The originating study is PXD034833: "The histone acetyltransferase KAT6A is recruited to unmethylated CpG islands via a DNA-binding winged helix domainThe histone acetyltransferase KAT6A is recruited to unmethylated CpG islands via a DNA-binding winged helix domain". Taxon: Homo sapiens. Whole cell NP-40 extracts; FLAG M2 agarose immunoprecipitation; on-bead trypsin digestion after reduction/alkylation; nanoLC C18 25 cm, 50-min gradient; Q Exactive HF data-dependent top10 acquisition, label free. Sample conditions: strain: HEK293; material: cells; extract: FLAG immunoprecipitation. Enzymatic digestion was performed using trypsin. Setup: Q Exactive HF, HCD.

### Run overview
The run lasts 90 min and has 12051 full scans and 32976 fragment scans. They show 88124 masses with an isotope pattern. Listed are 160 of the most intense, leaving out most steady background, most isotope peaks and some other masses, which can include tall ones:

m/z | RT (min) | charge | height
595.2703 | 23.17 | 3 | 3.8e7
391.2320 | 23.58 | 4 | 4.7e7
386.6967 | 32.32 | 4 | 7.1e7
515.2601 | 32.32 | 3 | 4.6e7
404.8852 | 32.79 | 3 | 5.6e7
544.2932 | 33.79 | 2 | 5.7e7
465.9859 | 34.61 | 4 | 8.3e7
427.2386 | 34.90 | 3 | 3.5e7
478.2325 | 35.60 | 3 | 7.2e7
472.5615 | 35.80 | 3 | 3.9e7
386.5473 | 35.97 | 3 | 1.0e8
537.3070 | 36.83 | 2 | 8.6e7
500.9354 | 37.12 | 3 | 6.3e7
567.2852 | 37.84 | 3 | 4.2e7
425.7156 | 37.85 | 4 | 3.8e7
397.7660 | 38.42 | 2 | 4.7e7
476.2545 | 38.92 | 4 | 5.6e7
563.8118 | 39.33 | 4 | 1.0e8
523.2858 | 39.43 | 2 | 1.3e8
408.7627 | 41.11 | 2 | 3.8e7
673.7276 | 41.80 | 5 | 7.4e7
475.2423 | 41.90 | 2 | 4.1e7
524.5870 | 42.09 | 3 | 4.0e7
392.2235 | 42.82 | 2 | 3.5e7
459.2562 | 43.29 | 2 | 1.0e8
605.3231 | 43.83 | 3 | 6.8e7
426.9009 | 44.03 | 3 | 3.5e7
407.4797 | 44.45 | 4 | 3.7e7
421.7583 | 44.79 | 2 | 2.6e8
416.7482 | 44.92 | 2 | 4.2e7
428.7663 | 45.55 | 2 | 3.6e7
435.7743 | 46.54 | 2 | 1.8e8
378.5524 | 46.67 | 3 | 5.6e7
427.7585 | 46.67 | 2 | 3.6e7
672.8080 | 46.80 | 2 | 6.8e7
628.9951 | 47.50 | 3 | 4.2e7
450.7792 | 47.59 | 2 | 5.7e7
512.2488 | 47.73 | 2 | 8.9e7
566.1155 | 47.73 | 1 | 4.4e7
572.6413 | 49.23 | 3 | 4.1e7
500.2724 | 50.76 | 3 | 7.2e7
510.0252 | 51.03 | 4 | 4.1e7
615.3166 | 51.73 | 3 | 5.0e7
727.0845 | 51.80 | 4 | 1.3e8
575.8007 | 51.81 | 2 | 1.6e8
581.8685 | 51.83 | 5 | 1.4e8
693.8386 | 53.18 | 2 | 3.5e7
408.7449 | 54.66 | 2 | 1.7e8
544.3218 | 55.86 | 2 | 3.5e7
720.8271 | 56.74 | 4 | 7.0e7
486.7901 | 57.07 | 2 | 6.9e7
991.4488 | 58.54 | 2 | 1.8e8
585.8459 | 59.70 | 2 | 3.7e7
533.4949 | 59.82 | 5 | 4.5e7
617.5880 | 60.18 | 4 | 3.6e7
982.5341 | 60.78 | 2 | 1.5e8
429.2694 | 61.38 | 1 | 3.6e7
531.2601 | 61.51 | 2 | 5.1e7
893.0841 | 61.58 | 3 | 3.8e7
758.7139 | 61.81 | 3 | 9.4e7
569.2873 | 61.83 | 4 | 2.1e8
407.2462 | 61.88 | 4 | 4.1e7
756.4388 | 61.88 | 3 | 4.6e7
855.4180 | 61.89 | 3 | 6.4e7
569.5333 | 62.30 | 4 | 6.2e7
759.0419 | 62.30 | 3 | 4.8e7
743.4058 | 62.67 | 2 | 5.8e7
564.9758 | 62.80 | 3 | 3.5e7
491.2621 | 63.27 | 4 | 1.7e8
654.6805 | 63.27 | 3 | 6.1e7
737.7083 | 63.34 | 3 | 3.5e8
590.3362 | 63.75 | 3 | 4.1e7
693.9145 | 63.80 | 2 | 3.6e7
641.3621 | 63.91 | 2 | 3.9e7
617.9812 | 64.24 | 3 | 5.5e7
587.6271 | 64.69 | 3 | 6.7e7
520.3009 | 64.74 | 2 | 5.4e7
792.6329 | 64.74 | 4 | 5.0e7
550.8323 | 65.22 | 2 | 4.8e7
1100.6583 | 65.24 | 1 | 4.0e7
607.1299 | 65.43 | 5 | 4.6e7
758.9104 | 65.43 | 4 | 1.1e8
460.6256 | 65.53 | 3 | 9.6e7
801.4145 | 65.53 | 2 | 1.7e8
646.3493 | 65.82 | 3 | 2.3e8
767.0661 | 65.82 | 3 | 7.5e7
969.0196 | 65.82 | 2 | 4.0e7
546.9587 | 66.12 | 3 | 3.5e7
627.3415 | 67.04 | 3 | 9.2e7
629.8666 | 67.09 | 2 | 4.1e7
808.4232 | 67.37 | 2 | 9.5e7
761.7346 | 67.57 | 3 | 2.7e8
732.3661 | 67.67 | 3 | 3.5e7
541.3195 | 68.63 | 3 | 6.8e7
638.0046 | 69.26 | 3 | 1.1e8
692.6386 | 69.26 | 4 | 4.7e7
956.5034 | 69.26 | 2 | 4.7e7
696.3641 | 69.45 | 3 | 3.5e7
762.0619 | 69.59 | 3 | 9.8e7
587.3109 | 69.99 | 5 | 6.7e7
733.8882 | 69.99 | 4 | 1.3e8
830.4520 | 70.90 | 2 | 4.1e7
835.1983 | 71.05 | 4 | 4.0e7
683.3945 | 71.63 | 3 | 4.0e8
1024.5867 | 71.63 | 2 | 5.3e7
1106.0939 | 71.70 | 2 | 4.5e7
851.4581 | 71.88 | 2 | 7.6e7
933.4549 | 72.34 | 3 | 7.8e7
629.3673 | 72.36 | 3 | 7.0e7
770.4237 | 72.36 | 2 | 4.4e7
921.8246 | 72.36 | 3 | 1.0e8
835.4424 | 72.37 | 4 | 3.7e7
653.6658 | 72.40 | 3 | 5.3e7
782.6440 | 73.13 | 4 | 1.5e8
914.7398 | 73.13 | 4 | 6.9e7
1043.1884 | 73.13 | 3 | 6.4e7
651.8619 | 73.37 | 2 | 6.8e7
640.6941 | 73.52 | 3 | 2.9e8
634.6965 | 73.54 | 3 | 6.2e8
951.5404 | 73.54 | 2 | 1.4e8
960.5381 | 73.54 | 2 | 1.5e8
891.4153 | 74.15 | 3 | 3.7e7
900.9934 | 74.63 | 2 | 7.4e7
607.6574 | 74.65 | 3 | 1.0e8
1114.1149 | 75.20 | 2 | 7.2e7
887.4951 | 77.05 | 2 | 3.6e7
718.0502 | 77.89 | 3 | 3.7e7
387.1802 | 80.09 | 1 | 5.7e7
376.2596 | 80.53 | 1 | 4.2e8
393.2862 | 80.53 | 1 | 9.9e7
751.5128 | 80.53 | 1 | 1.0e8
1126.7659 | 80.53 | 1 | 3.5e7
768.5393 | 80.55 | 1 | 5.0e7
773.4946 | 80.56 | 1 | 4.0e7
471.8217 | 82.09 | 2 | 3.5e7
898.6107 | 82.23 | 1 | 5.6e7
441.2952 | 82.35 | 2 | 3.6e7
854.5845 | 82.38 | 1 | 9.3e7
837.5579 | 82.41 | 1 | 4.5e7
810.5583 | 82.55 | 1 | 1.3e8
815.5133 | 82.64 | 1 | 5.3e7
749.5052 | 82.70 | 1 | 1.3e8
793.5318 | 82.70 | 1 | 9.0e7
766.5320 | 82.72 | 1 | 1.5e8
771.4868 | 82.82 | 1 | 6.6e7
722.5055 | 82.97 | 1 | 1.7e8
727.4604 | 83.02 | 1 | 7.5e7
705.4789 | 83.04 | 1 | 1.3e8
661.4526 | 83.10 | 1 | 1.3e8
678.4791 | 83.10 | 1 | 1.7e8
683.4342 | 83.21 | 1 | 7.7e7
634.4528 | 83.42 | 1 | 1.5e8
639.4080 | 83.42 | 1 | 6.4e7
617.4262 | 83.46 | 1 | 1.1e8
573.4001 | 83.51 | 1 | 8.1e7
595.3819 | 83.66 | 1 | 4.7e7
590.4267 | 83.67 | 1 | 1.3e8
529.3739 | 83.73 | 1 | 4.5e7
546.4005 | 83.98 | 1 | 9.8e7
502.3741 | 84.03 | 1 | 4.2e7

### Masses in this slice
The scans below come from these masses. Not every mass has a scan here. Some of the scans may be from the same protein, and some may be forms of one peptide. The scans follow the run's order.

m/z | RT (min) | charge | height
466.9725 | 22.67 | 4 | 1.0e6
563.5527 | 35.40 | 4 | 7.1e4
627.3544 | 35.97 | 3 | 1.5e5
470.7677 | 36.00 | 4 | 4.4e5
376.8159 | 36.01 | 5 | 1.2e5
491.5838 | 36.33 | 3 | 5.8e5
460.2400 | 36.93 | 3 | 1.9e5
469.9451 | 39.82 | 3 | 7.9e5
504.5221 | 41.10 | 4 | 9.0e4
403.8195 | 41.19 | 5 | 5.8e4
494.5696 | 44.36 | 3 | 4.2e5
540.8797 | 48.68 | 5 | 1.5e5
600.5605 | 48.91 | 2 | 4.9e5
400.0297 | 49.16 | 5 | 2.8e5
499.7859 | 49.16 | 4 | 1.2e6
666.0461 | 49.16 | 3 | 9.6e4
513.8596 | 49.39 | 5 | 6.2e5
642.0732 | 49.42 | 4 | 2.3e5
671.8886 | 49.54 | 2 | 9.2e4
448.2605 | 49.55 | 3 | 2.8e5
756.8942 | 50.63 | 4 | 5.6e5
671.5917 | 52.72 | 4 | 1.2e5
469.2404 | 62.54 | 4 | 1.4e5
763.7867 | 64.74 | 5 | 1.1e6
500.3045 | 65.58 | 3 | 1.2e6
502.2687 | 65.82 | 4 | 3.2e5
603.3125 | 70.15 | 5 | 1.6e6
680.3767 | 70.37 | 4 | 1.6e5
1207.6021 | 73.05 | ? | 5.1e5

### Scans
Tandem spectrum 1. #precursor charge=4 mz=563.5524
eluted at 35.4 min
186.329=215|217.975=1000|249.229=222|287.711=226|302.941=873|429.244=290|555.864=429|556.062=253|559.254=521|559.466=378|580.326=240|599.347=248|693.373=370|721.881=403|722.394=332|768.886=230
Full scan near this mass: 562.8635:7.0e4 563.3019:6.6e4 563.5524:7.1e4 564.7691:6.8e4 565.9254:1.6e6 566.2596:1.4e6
Assignment: KHQVSVEGTNQTDVKAVGGPAK via the M+1 peak [weak, 60%]
Peak assignments:
y_5: 429.244
y_7: 599.347
y_14++: 693.373
y_15++: 721.881
b_5: 580.326

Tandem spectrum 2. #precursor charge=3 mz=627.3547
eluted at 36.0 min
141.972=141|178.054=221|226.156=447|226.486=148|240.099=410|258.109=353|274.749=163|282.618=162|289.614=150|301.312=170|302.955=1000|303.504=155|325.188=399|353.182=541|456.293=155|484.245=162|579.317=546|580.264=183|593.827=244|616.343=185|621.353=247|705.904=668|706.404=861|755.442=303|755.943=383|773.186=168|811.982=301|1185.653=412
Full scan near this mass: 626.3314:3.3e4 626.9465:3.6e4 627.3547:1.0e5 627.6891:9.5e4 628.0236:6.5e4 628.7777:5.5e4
Assignment: EQIVPKPEEEVAQKKK [strong, 90%]
Peak assignments:
y_10: 1185.653
y_12++: 705.904
y_13++: 755.442
y_14++: 811.982
b_2: 258.109
b_2-H2O: 240.099
b_3-H2O: 353.182
precursor-H2O+++: 621.353
internal AQKK: 456.293
internal KPEE: 484.245
y_12++ iso1: 706.404
y_13++ iso1: 755.943

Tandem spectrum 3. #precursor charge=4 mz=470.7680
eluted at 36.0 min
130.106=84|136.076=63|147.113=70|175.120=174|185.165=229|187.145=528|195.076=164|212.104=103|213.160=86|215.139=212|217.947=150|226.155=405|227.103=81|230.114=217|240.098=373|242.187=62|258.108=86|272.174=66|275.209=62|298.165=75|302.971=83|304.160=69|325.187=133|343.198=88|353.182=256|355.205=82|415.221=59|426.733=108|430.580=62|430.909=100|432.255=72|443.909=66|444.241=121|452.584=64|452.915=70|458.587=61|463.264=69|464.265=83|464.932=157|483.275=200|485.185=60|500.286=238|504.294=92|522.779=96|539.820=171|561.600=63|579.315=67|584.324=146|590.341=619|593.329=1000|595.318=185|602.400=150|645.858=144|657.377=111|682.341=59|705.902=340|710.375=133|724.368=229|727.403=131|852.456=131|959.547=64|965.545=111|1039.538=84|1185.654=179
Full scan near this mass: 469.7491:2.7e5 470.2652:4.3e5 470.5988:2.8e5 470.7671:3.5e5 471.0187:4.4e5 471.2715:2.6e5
The same neutral mass as scan 2, at another charge and at about the same time. Recurring here: that scan's b_2, y_10 and y_12++.
Assignment: EQIVPKPEEEVAQKKK [very strong, 99%]
Peak assignments:
y_1: 147.113
y_2: 275.209
y_5: 602.400
y_8: 959.547
y_10: 1185.654
y_10++: 593.329
y_11++: 657.377
y_12++: 705.902
b_2: 258.108
y_10-H2O++: 584.324
b_2-H2O: 240.098
b_3-H2O: 353.182
a_2: 230.114
a_3: 343.198
internal PEEE: 485.185

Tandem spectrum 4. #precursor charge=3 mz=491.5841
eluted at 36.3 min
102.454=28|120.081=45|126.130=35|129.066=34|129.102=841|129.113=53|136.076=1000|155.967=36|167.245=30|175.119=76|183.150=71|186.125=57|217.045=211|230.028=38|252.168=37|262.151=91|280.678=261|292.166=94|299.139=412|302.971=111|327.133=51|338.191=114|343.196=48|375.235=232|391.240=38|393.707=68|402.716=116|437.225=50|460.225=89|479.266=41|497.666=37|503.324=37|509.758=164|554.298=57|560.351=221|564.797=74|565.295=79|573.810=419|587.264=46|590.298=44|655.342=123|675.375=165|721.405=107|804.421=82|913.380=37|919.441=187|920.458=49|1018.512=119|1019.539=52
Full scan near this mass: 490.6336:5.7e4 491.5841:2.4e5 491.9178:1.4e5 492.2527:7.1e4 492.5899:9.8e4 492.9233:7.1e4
Assignment: YYKVDEN[+0.9840]GKISR [very strong, 99%]
Peak assignments:
y_1: 175.119
y_2: 262.151
y_3: 375.235
y_4: 503.324
y_4++: 252.168
y_5: 560.351
y_5++: 280.678
y_6: 675.375
y_6++: 338.191
y_7: 804.421
y_7++: 402.716
y_8: 919.441
y_8++: 460.225
y_9: 1018.512
y_9++: 509.758
y_10++: 573.810
y_11++: 655.342
b_2: 327.133
b_4: 554.298
b_7: 913.380
y_7-H2O++: 393.707
y_10-H2O++: 564.797
y_10-NH3++: 565.295
b_3-H2O: 437.225
a_2: 299.139
internal GK: 186.125
internal YK: 292.166
internal KVD: 343.196
imm. R: 129.113
imm. Y: 136.076

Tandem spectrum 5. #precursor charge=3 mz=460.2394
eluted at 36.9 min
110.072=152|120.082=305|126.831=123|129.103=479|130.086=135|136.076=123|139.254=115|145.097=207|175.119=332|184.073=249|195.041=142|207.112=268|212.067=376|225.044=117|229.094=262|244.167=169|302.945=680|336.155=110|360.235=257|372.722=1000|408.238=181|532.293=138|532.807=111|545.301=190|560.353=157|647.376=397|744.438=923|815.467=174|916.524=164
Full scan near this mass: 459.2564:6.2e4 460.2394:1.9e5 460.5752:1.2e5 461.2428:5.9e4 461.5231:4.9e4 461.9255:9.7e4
Assignment: NNSFTAPSTVGKR [very strong, 99%]
Peak assignments:
y_1: 175.119
y_3: 360.235
y_5: 560.353
y_6: 647.376
y_7: 744.438
y_7++: 372.722
y_8: 815.467
y_8++: 408.238
y_9: 916.524
y_10++: 532.293
b_2: 229.094
b_2-NH3: 212.067
internal SFT: 336.155
imm. F: 120.082

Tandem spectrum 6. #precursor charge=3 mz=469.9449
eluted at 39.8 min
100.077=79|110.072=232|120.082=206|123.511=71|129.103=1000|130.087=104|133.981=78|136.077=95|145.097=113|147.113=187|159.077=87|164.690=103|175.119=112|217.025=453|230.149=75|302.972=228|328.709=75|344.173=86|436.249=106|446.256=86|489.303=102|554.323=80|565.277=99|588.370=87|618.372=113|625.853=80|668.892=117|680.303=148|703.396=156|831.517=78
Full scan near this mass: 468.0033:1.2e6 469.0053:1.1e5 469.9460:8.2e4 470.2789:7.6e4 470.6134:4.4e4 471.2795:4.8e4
Assignment: ATKYLKDVTLQK [very strong, 99%]
Peak assignments:
y_1: 147.113
y_4: 489.303
y_5: 588.370
y_6: 703.396
y_9++: 554.323
y_10++: 618.372
y_11++: 668.892
y_1-H2O: 129.103
y_1-NH3: 130.087
a_2: 145.097
imm. Y: 136.077

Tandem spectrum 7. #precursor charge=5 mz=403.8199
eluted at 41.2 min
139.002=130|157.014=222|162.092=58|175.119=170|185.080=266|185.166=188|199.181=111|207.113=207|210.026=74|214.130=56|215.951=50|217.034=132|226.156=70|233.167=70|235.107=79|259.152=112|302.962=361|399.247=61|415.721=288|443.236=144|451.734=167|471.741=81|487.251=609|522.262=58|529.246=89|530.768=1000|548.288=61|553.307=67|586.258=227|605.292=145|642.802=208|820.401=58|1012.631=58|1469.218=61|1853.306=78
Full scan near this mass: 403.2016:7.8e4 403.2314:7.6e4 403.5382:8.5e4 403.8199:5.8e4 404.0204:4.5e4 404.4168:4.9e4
Assignment: GRQTVDKVMGIPKETAER [strong, 90%]
Peak assignments:
y_1: 175.119
y_5: 605.292
y_7++: 415.721
b_2: 214.130
b_4: 443.236

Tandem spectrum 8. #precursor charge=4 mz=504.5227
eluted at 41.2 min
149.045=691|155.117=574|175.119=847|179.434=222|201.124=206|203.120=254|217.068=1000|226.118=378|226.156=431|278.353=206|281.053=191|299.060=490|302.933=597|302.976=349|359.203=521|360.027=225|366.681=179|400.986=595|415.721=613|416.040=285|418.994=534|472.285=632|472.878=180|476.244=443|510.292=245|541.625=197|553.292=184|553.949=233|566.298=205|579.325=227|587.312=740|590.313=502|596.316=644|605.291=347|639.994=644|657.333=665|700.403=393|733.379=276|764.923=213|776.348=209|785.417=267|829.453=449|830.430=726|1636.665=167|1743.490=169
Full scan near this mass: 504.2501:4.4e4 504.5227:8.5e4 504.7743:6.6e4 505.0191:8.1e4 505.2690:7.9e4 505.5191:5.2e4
Same neutral mass as scan 7, at another charge and at about the same time. Shared peaks include that scan's y_1, y_5 and y_7++.
Assignment: GRQTVDKVMGIPKETAER [strong, 90%]
Peak assignments:
y_1: 175.119
y_4: 476.244
y_5: 605.291
y_6: 733.379
y_7: 830.430
y_7++: 415.721
y_10++: 566.298
b_6: 657.333
b_7: 785.417

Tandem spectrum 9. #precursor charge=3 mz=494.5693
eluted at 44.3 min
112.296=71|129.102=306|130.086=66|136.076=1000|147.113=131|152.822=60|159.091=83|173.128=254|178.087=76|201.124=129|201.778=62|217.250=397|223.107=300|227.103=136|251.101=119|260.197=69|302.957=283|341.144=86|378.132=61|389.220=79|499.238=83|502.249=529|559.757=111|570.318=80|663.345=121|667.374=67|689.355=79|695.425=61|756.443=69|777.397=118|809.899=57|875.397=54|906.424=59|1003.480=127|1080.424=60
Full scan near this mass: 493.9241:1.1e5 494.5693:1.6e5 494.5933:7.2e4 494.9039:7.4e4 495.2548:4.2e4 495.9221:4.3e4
Assignment: YSLDPENPTKSCK [very strong, 99%]
Peak assignments:
y_1: 147.113
y_6: 663.345
y_7: 777.397
y_8: 906.424
y_9: 1003.480
y_9++: 502.249
y_10++: 559.757
b_2: 251.101
y_1-H2O: 129.102
y_1-NH3: 130.086
a_2: 223.107
internal SL-CO: 173.128
internal SL: 201.124
internal PE: 227.103
internal PEN: 341.144
imm. Y: 136.076

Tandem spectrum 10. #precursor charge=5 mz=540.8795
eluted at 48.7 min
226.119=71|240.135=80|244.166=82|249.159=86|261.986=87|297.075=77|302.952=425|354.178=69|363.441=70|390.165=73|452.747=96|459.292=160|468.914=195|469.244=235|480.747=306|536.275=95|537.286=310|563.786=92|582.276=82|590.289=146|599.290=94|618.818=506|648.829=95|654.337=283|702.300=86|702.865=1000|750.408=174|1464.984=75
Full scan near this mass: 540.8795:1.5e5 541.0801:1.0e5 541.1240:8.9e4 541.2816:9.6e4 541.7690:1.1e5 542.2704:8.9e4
Assignment: QKNDEKTPQGAVPAYLLDREGQSR [strong, 90%]
Peak assignments:
y_8++: 480.747
y_9++: 537.286
y_10++: 618.818
y_11++: 654.337
y_12++: 702.865
y_12+++: 468.914
b_11++: 599.290
b_12++: 648.829
b_2-NH3: 240.135
b_3-NH3: 354.178
b_11-H2O++: 590.289
internal PQ: 226.119
y_12+++ iso1: 469.244

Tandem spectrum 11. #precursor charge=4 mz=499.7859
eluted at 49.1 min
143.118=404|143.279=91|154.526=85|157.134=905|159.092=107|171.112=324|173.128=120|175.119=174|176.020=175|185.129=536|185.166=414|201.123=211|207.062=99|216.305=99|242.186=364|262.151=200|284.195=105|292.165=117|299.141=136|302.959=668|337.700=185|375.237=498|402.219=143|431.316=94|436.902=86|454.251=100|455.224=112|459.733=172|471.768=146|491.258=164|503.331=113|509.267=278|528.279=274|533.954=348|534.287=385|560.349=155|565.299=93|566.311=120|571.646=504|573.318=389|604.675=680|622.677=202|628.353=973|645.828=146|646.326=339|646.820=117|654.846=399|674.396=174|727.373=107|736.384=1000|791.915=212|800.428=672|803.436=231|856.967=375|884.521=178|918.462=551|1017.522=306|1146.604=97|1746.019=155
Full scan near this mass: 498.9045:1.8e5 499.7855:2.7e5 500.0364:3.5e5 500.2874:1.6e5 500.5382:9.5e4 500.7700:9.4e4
Against scan 4, the neutral mass is about 523.38 Da heavier. The peaks in common include scan 4's y_1, y_2, y_3, y_4 and y_5.
Assignment: LAVLKYYKVDENGKISR [very strong, 99%]
Peak assignments:
y_1: 175.119
y_2: 262.151
y_3: 375.237
y_4: 503.331
y_5: 560.349
y_6: 674.396
y_6++: 337.700
y_7: 803.436
y_7++: 402.219
y_8: 918.462
y_8++: 459.733
y_9: 1017.522
y_9++: 509.267
y_10++: 573.318
y_11++: 654.846
y_11+++: 436.902
y_12++: 736.384
y_12+++: 491.258
y_13++: 800.428
y_13+++: 533.954
y_14++: 856.967
y_14+++: 571.646
y_15+++: 604.675
y_16+++: 628.353
b_2: 185.129
b_3: 284.195
y_11-NH3++: 646.326
y_12-H2O++: 727.373
y_13-NH3++: 791.915
a_2: 157.134
internal AV-CO: 143.118
internal AV: 171.112
internal IS-CO: 173.128
internal IS: 201.123
internal LK: 242.186
internal KY: 292.165
y_13+++ iso1: 534.287

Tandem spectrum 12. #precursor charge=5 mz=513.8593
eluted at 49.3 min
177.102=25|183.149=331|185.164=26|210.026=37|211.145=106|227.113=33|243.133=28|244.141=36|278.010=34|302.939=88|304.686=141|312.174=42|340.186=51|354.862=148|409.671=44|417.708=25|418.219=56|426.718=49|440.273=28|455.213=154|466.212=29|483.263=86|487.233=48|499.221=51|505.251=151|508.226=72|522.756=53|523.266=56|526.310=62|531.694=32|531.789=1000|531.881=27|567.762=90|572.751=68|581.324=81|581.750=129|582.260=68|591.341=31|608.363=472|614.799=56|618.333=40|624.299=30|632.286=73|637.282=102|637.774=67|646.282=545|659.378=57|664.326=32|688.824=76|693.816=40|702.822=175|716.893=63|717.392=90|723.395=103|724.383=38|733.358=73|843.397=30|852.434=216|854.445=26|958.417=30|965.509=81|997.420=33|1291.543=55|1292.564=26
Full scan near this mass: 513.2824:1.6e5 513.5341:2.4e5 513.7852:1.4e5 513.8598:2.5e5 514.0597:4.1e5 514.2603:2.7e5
Assignment: SRGPKSDDDGFEIVPIEDPAKHR [very strong, 99%]
Peak assignments:
y_2: 312.174
y_3: 440.273
y_5: 608.363
y_5++: 304.686
y_6: 723.395
y_7: 852.434
y_7++: 426.718
y_8: 965.509
y_8++: 483.263
y_9++: 531.789
y_9+++: 354.862
y_10++: 581.324
b_2: 244.141
b_5: 526.310
b_8: 843.397
b_9: 958.417
b_10++: 508.226
b_12: 1291.543
b_12++: 646.282
b_13++: 702.822
y_5-NH3: 591.341
b_2-NH3: 227.113
b_10-H2O++: 499.221
b_11-H2O++: 572.751
b_12-H2O++: 637.282
b_12-NH3++: 637.774
b_13-H2O++: 693.816
internal PI-CO: 183.149
internal PI: 211.145
internal EI: 243.133
internal PIE: 340.186
internal PIED: 455.213

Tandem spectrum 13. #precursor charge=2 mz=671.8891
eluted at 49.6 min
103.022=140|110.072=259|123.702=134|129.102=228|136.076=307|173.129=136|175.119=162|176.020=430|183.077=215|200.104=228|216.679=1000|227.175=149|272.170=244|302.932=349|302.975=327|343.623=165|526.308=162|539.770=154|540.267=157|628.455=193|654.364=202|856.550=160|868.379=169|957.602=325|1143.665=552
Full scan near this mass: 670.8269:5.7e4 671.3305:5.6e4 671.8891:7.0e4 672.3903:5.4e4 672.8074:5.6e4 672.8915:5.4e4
Assignment: AQGETEVLKVIR [strong, 90%]
Peak assignments:
y_1: 175.119
y_5: 628.455
y_7: 856.550
y_8: 957.602
y_10: 1143.665
b_2: 200.104
b_2-NH3: 183.077

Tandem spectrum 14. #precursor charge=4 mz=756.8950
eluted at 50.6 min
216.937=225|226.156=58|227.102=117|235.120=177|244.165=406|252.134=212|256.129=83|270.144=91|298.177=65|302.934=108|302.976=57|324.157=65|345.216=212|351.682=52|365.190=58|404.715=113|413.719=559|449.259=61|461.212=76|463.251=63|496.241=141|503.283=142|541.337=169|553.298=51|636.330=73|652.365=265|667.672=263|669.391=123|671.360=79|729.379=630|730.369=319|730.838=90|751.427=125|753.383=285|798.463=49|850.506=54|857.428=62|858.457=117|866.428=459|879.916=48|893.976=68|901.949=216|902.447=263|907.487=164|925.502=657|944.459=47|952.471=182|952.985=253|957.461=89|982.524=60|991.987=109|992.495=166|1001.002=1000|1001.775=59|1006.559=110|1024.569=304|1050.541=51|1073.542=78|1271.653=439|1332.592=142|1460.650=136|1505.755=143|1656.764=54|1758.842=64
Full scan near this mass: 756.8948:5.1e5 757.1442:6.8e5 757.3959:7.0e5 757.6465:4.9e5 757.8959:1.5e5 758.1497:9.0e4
Assignment: SSVKTPEPVVPTAPEPHPTTSTDQPVTPK [very strong, 99%]
Peak assignments:
y_2: 244.165
y_3: 345.216
y_5: 541.337
y_6: 669.391
y_10: 1073.542
y_12: 1271.653
y_12++: 636.330
y_14: 1505.755
y_14++: 753.383
y_16++: 866.428
y_17++: 901.949
y_18++: 952.471
y_19++: 1001.002
y_19+++: 667.672
y_20++: 1050.541
b_5: 503.283
b_7: 729.379
b_7++: 365.190
b_8++: 413.719
b_9: 925.502
b_9++: 463.251
b_10: 1024.569
y_2-H2O: 226.156
y_6-NH3: 652.365
y_16-H2O++: 857.428
y_19-H2O++: 991.987
y_19-NH3++: 992.495
b_3-H2O: 256.129
b_8-H2O++: 404.715
b_9-H2O: 907.487
b_10-H2O: 1006.559
internal PE: 227.102
internal PH: 235.120
internal PTA-H2O: 252.134
internal PTA: 270.144
internal VPT: 298.177
internal PEP: 324.157
internal PEPH: 461.212
internal PTAPE: 496.241
y_17++ iso1: 902.447

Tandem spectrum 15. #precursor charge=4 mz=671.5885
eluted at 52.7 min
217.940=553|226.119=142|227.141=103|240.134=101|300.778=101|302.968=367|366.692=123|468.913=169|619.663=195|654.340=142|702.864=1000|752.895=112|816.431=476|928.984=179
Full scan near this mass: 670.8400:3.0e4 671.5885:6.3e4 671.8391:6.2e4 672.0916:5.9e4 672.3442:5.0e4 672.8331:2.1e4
Compared with scan 10, this peptide measures about 17.04 Da lighter. Recurring here: scan 10's y_11++, y_12++ and y_12+++.
Assignment: [-17.0265]-QKNDEKTPQGAVPAYLLDREGQSR [strong, 90%]
Peak assignments:
y_6++: 366.692
y_11++: 654.340
y_12++: 702.864
y_12+++: 468.913
y_15++: 816.431
y_17++: 928.984
y_17+++: 619.663
b_2: 240.134
internal PQ: 226.119

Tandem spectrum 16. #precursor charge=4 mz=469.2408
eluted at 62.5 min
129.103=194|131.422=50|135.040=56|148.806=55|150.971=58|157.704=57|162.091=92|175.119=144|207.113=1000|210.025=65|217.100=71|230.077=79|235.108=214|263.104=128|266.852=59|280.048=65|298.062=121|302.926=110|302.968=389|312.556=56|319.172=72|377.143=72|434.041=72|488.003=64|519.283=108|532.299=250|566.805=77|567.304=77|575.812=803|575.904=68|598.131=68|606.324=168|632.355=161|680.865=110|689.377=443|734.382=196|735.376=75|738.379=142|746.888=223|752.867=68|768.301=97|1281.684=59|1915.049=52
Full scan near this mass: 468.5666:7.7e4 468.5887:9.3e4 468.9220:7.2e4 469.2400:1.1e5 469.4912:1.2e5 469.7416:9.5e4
Assignment: SFFDNISSELKTSSRR [very strong, 99%]
Peak assignments:
y_1: 175.119
y_9++: 532.299
y_10++: 575.812
y_11++: 632.355
y_12++: 689.377
y_13++: 746.888
b_2: 235.108
y_10-H2O++: 566.805
y_10-NH3++: 567.304
y_12-NH3++: 680.865
y_13-NH3++: 738.379
b_2-H2O: 217.100
a_2: 207.113
internal DN: 230.077
internal FD: 263.104
internal FDN: 377.143

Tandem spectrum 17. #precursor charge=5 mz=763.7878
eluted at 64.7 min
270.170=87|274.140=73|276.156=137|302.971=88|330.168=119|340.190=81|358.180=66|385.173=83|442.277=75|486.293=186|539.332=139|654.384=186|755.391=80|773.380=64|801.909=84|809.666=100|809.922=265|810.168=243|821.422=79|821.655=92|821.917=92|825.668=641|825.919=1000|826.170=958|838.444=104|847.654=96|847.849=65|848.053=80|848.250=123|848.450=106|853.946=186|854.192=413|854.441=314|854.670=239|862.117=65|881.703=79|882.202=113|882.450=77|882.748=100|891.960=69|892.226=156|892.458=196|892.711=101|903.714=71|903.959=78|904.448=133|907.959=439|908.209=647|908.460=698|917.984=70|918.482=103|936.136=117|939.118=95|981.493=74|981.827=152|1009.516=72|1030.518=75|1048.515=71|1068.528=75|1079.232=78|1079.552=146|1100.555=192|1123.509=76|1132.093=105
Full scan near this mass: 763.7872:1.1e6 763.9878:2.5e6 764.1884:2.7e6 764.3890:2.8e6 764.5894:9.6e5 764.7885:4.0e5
Assignment: SVSELPIM[+15.9949]HQDWLNGKEFKC[+57.0215]RVNSAAFPAPIEK [strong, 90%]
Peak assignments:
y_2: 276.156
y_4: 486.293
y_6: 654.384
y_16++: 917.984
y_20++: 1132.093
y_25+++: 981.493
y_26+++: 1030.518
y_28+++: 1100.555
b_3: 274.140
b_25+++: 981.827
b_4-H2O: 385.173
y_16++ iso1: 918.482

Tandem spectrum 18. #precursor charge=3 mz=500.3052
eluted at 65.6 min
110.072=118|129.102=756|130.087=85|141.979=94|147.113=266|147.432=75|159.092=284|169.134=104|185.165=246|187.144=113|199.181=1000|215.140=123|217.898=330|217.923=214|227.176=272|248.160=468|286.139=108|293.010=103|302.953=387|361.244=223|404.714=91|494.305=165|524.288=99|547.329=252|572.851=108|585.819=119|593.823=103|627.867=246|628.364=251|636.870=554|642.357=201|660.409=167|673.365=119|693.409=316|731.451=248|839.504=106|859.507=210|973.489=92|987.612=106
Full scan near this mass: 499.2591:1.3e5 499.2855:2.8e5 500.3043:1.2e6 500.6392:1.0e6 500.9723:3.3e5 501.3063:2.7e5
Assignment: LLEGVKQALWLTK [very strong, 99%]
Peak assignments:
y_1: 147.113
y_2: 248.160
y_3: 361.244
y_4: 547.329
y_5: 660.409
y_6: 731.451
y_7: 859.507
y_8: 987.612
y_8++: 494.305
y_11++: 636.870
y_12++: 693.409
b_2: 227.176
b_8: 839.504
y_1-H2O: 129.102
y_1-NH3: 130.087
y_11-H2O++: 627.867
y_11-NH3++: 628.364
a_2: 199.181
internal LT-CO: 187.144
internal LT: 215.140
internal EGV: 286.139
imm. W: 159.092

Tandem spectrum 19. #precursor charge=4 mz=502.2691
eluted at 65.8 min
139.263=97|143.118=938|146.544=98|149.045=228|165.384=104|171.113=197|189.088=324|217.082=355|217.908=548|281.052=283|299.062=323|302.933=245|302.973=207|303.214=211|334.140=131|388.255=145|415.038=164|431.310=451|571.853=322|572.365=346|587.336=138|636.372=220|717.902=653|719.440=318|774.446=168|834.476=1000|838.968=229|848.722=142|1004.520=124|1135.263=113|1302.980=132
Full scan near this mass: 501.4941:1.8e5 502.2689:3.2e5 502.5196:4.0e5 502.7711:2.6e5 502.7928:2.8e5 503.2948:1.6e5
Assignment: [+42.0106]-ASEELYEVERIVDKRK [strong, 90%]
Peak assignments:
y_2: 303.214
y_3: 431.310
y_9++: 571.853
y_10++: 636.372
y_11++: 717.902
y_12++: 774.446
y_13++: 838.968

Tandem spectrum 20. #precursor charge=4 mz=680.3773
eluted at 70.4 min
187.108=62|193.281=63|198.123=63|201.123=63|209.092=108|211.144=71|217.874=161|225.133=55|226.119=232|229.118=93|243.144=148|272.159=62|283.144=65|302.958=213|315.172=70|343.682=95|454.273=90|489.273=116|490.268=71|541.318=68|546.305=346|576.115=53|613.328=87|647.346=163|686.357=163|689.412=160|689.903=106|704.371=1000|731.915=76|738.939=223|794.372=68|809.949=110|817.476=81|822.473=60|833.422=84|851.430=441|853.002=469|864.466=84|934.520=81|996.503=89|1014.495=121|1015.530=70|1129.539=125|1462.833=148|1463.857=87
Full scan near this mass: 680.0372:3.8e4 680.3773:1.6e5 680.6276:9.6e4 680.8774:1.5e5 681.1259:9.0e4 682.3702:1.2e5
Assignment: NKPLSPIKLTPTSVLDYFGTGSVQR [strong, 90%]
Peak assignments:
y_4: 489.273
y_5: 546.305
y_6: 647.346
y_7: 704.371
y_8: 851.430
y_9: 1014.495
y_10: 1129.539
b_2: 243.144
b_13++: 689.412
b_14++: 738.939
b_16++: 853.002
b_17++: 934.520
y_6-H2O++: 315.172
y_7-H2O: 686.357
y_7-H2O++: 343.682
y_8-H2O: 833.422
y_9-H2O: 996.503
b_2-H2O: 225.133
b_2-NH3: 226.119
internal SV: 187.108
internal LS: 201.123
internal PL: 211.144
internal LD: 229.118

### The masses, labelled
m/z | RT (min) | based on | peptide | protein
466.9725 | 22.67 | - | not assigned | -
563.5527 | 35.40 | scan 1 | KHQVSVEGTNQTDVKAVGGPAK via the M+1 peak (uncertain) | MDC1, if the peptide is right
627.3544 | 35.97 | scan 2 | EQIVPKPEEEVAQKKK | RPL17
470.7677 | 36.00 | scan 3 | EQIVPKPEEEVAQKKK | RPL17
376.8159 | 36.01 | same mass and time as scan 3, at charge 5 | EQIVPKPEEEVAQKKK | RPL17
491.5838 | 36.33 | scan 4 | YYKVDEN[+0.9840]GKISR | RPS27A
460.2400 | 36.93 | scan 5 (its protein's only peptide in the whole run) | NNSFTAPSTVGKR | PARN (rests on one peptide)
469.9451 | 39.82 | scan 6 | ATKYLKDVTLQK | RPL17
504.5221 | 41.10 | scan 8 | GRQTVDKVMGIPKETAER | MDC1
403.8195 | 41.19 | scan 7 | GRQTVDKVMGIPKETAER | MDC1
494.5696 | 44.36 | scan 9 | YSLDPENPTKSCK | RPL17
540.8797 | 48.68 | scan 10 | QKNDEKTPQGAVPAYLLDREGQSR | NSA2
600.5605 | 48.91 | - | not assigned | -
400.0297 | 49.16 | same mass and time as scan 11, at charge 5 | LAVLKYYKVDENGKISR | RPS27A
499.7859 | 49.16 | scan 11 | LAVLKYYKVDENGKISR | RPS27A
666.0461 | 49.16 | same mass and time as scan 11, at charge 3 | LAVLKYYKVDENGKISR | RPS27A
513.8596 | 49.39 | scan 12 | SRGPKSDDDGFEIVPIEDPAKHR | FTSJ3
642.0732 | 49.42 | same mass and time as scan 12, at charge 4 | SRGPKSDDDGFEIVPIEDPAKHR | FTSJ3
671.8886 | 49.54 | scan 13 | AQGETEVLKVIR | NSA2
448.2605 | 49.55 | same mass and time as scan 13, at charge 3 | AQGETEVLKVIR | NSA2
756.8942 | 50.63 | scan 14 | SSVKTPEPVVPTAPEPHPTTSTDQPVTPK | MDC1
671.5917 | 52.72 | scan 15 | [-17.0265]-QKNDEKTPQGAVPAYLLDREGQSR | NSA2
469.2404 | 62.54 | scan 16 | SFFDNISSELKTSSRR | LSM14B
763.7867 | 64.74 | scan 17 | SVSELPIM[+15.9949]HQDWLNGKEFKC[+57.0215]RVNSAAFPAPIEK | -
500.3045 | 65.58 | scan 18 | LLEGVKQALWLTK | MRPL37
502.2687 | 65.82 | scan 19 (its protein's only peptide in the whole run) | [+42.0106]-ASEELYEVERIVDKRK | CDYL (rests on one peptide)
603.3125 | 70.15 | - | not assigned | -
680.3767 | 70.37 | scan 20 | NKPLSPIKLTPTSVLDYFGTGSVQR | RFC1
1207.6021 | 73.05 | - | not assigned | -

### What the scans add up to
- Scans 2, 3, 6 and 9: 3 peptides of Large ribosomal subunit protein uL22 (RPL17, P18621). These scans cover residues 4-16, 44-55 and 154-169 of its 184 residues.
- Scans 4 and 11: 2 peptides of Ubiquitin-ribosomal protein eS31 fusion protein (RPS27A, P62979). These scans cover residues 100-116 of its 156 residues.
- Scans 7, 8 and 14: 2 peptides of Mediator of DNA damage checkpoint protein 1 (MDC1, Q14676). These scans cover residues 806-823 and 1604-1632 of its 2089 residues. Scan 1 may belong here too.
- Scans 10, 13 and 15: 2 peptides of Ribosome biogenesis protein NSA2 homolog (NSA2, O95478). These scans cover residues 75-98 and 126-137 of its 260 residues.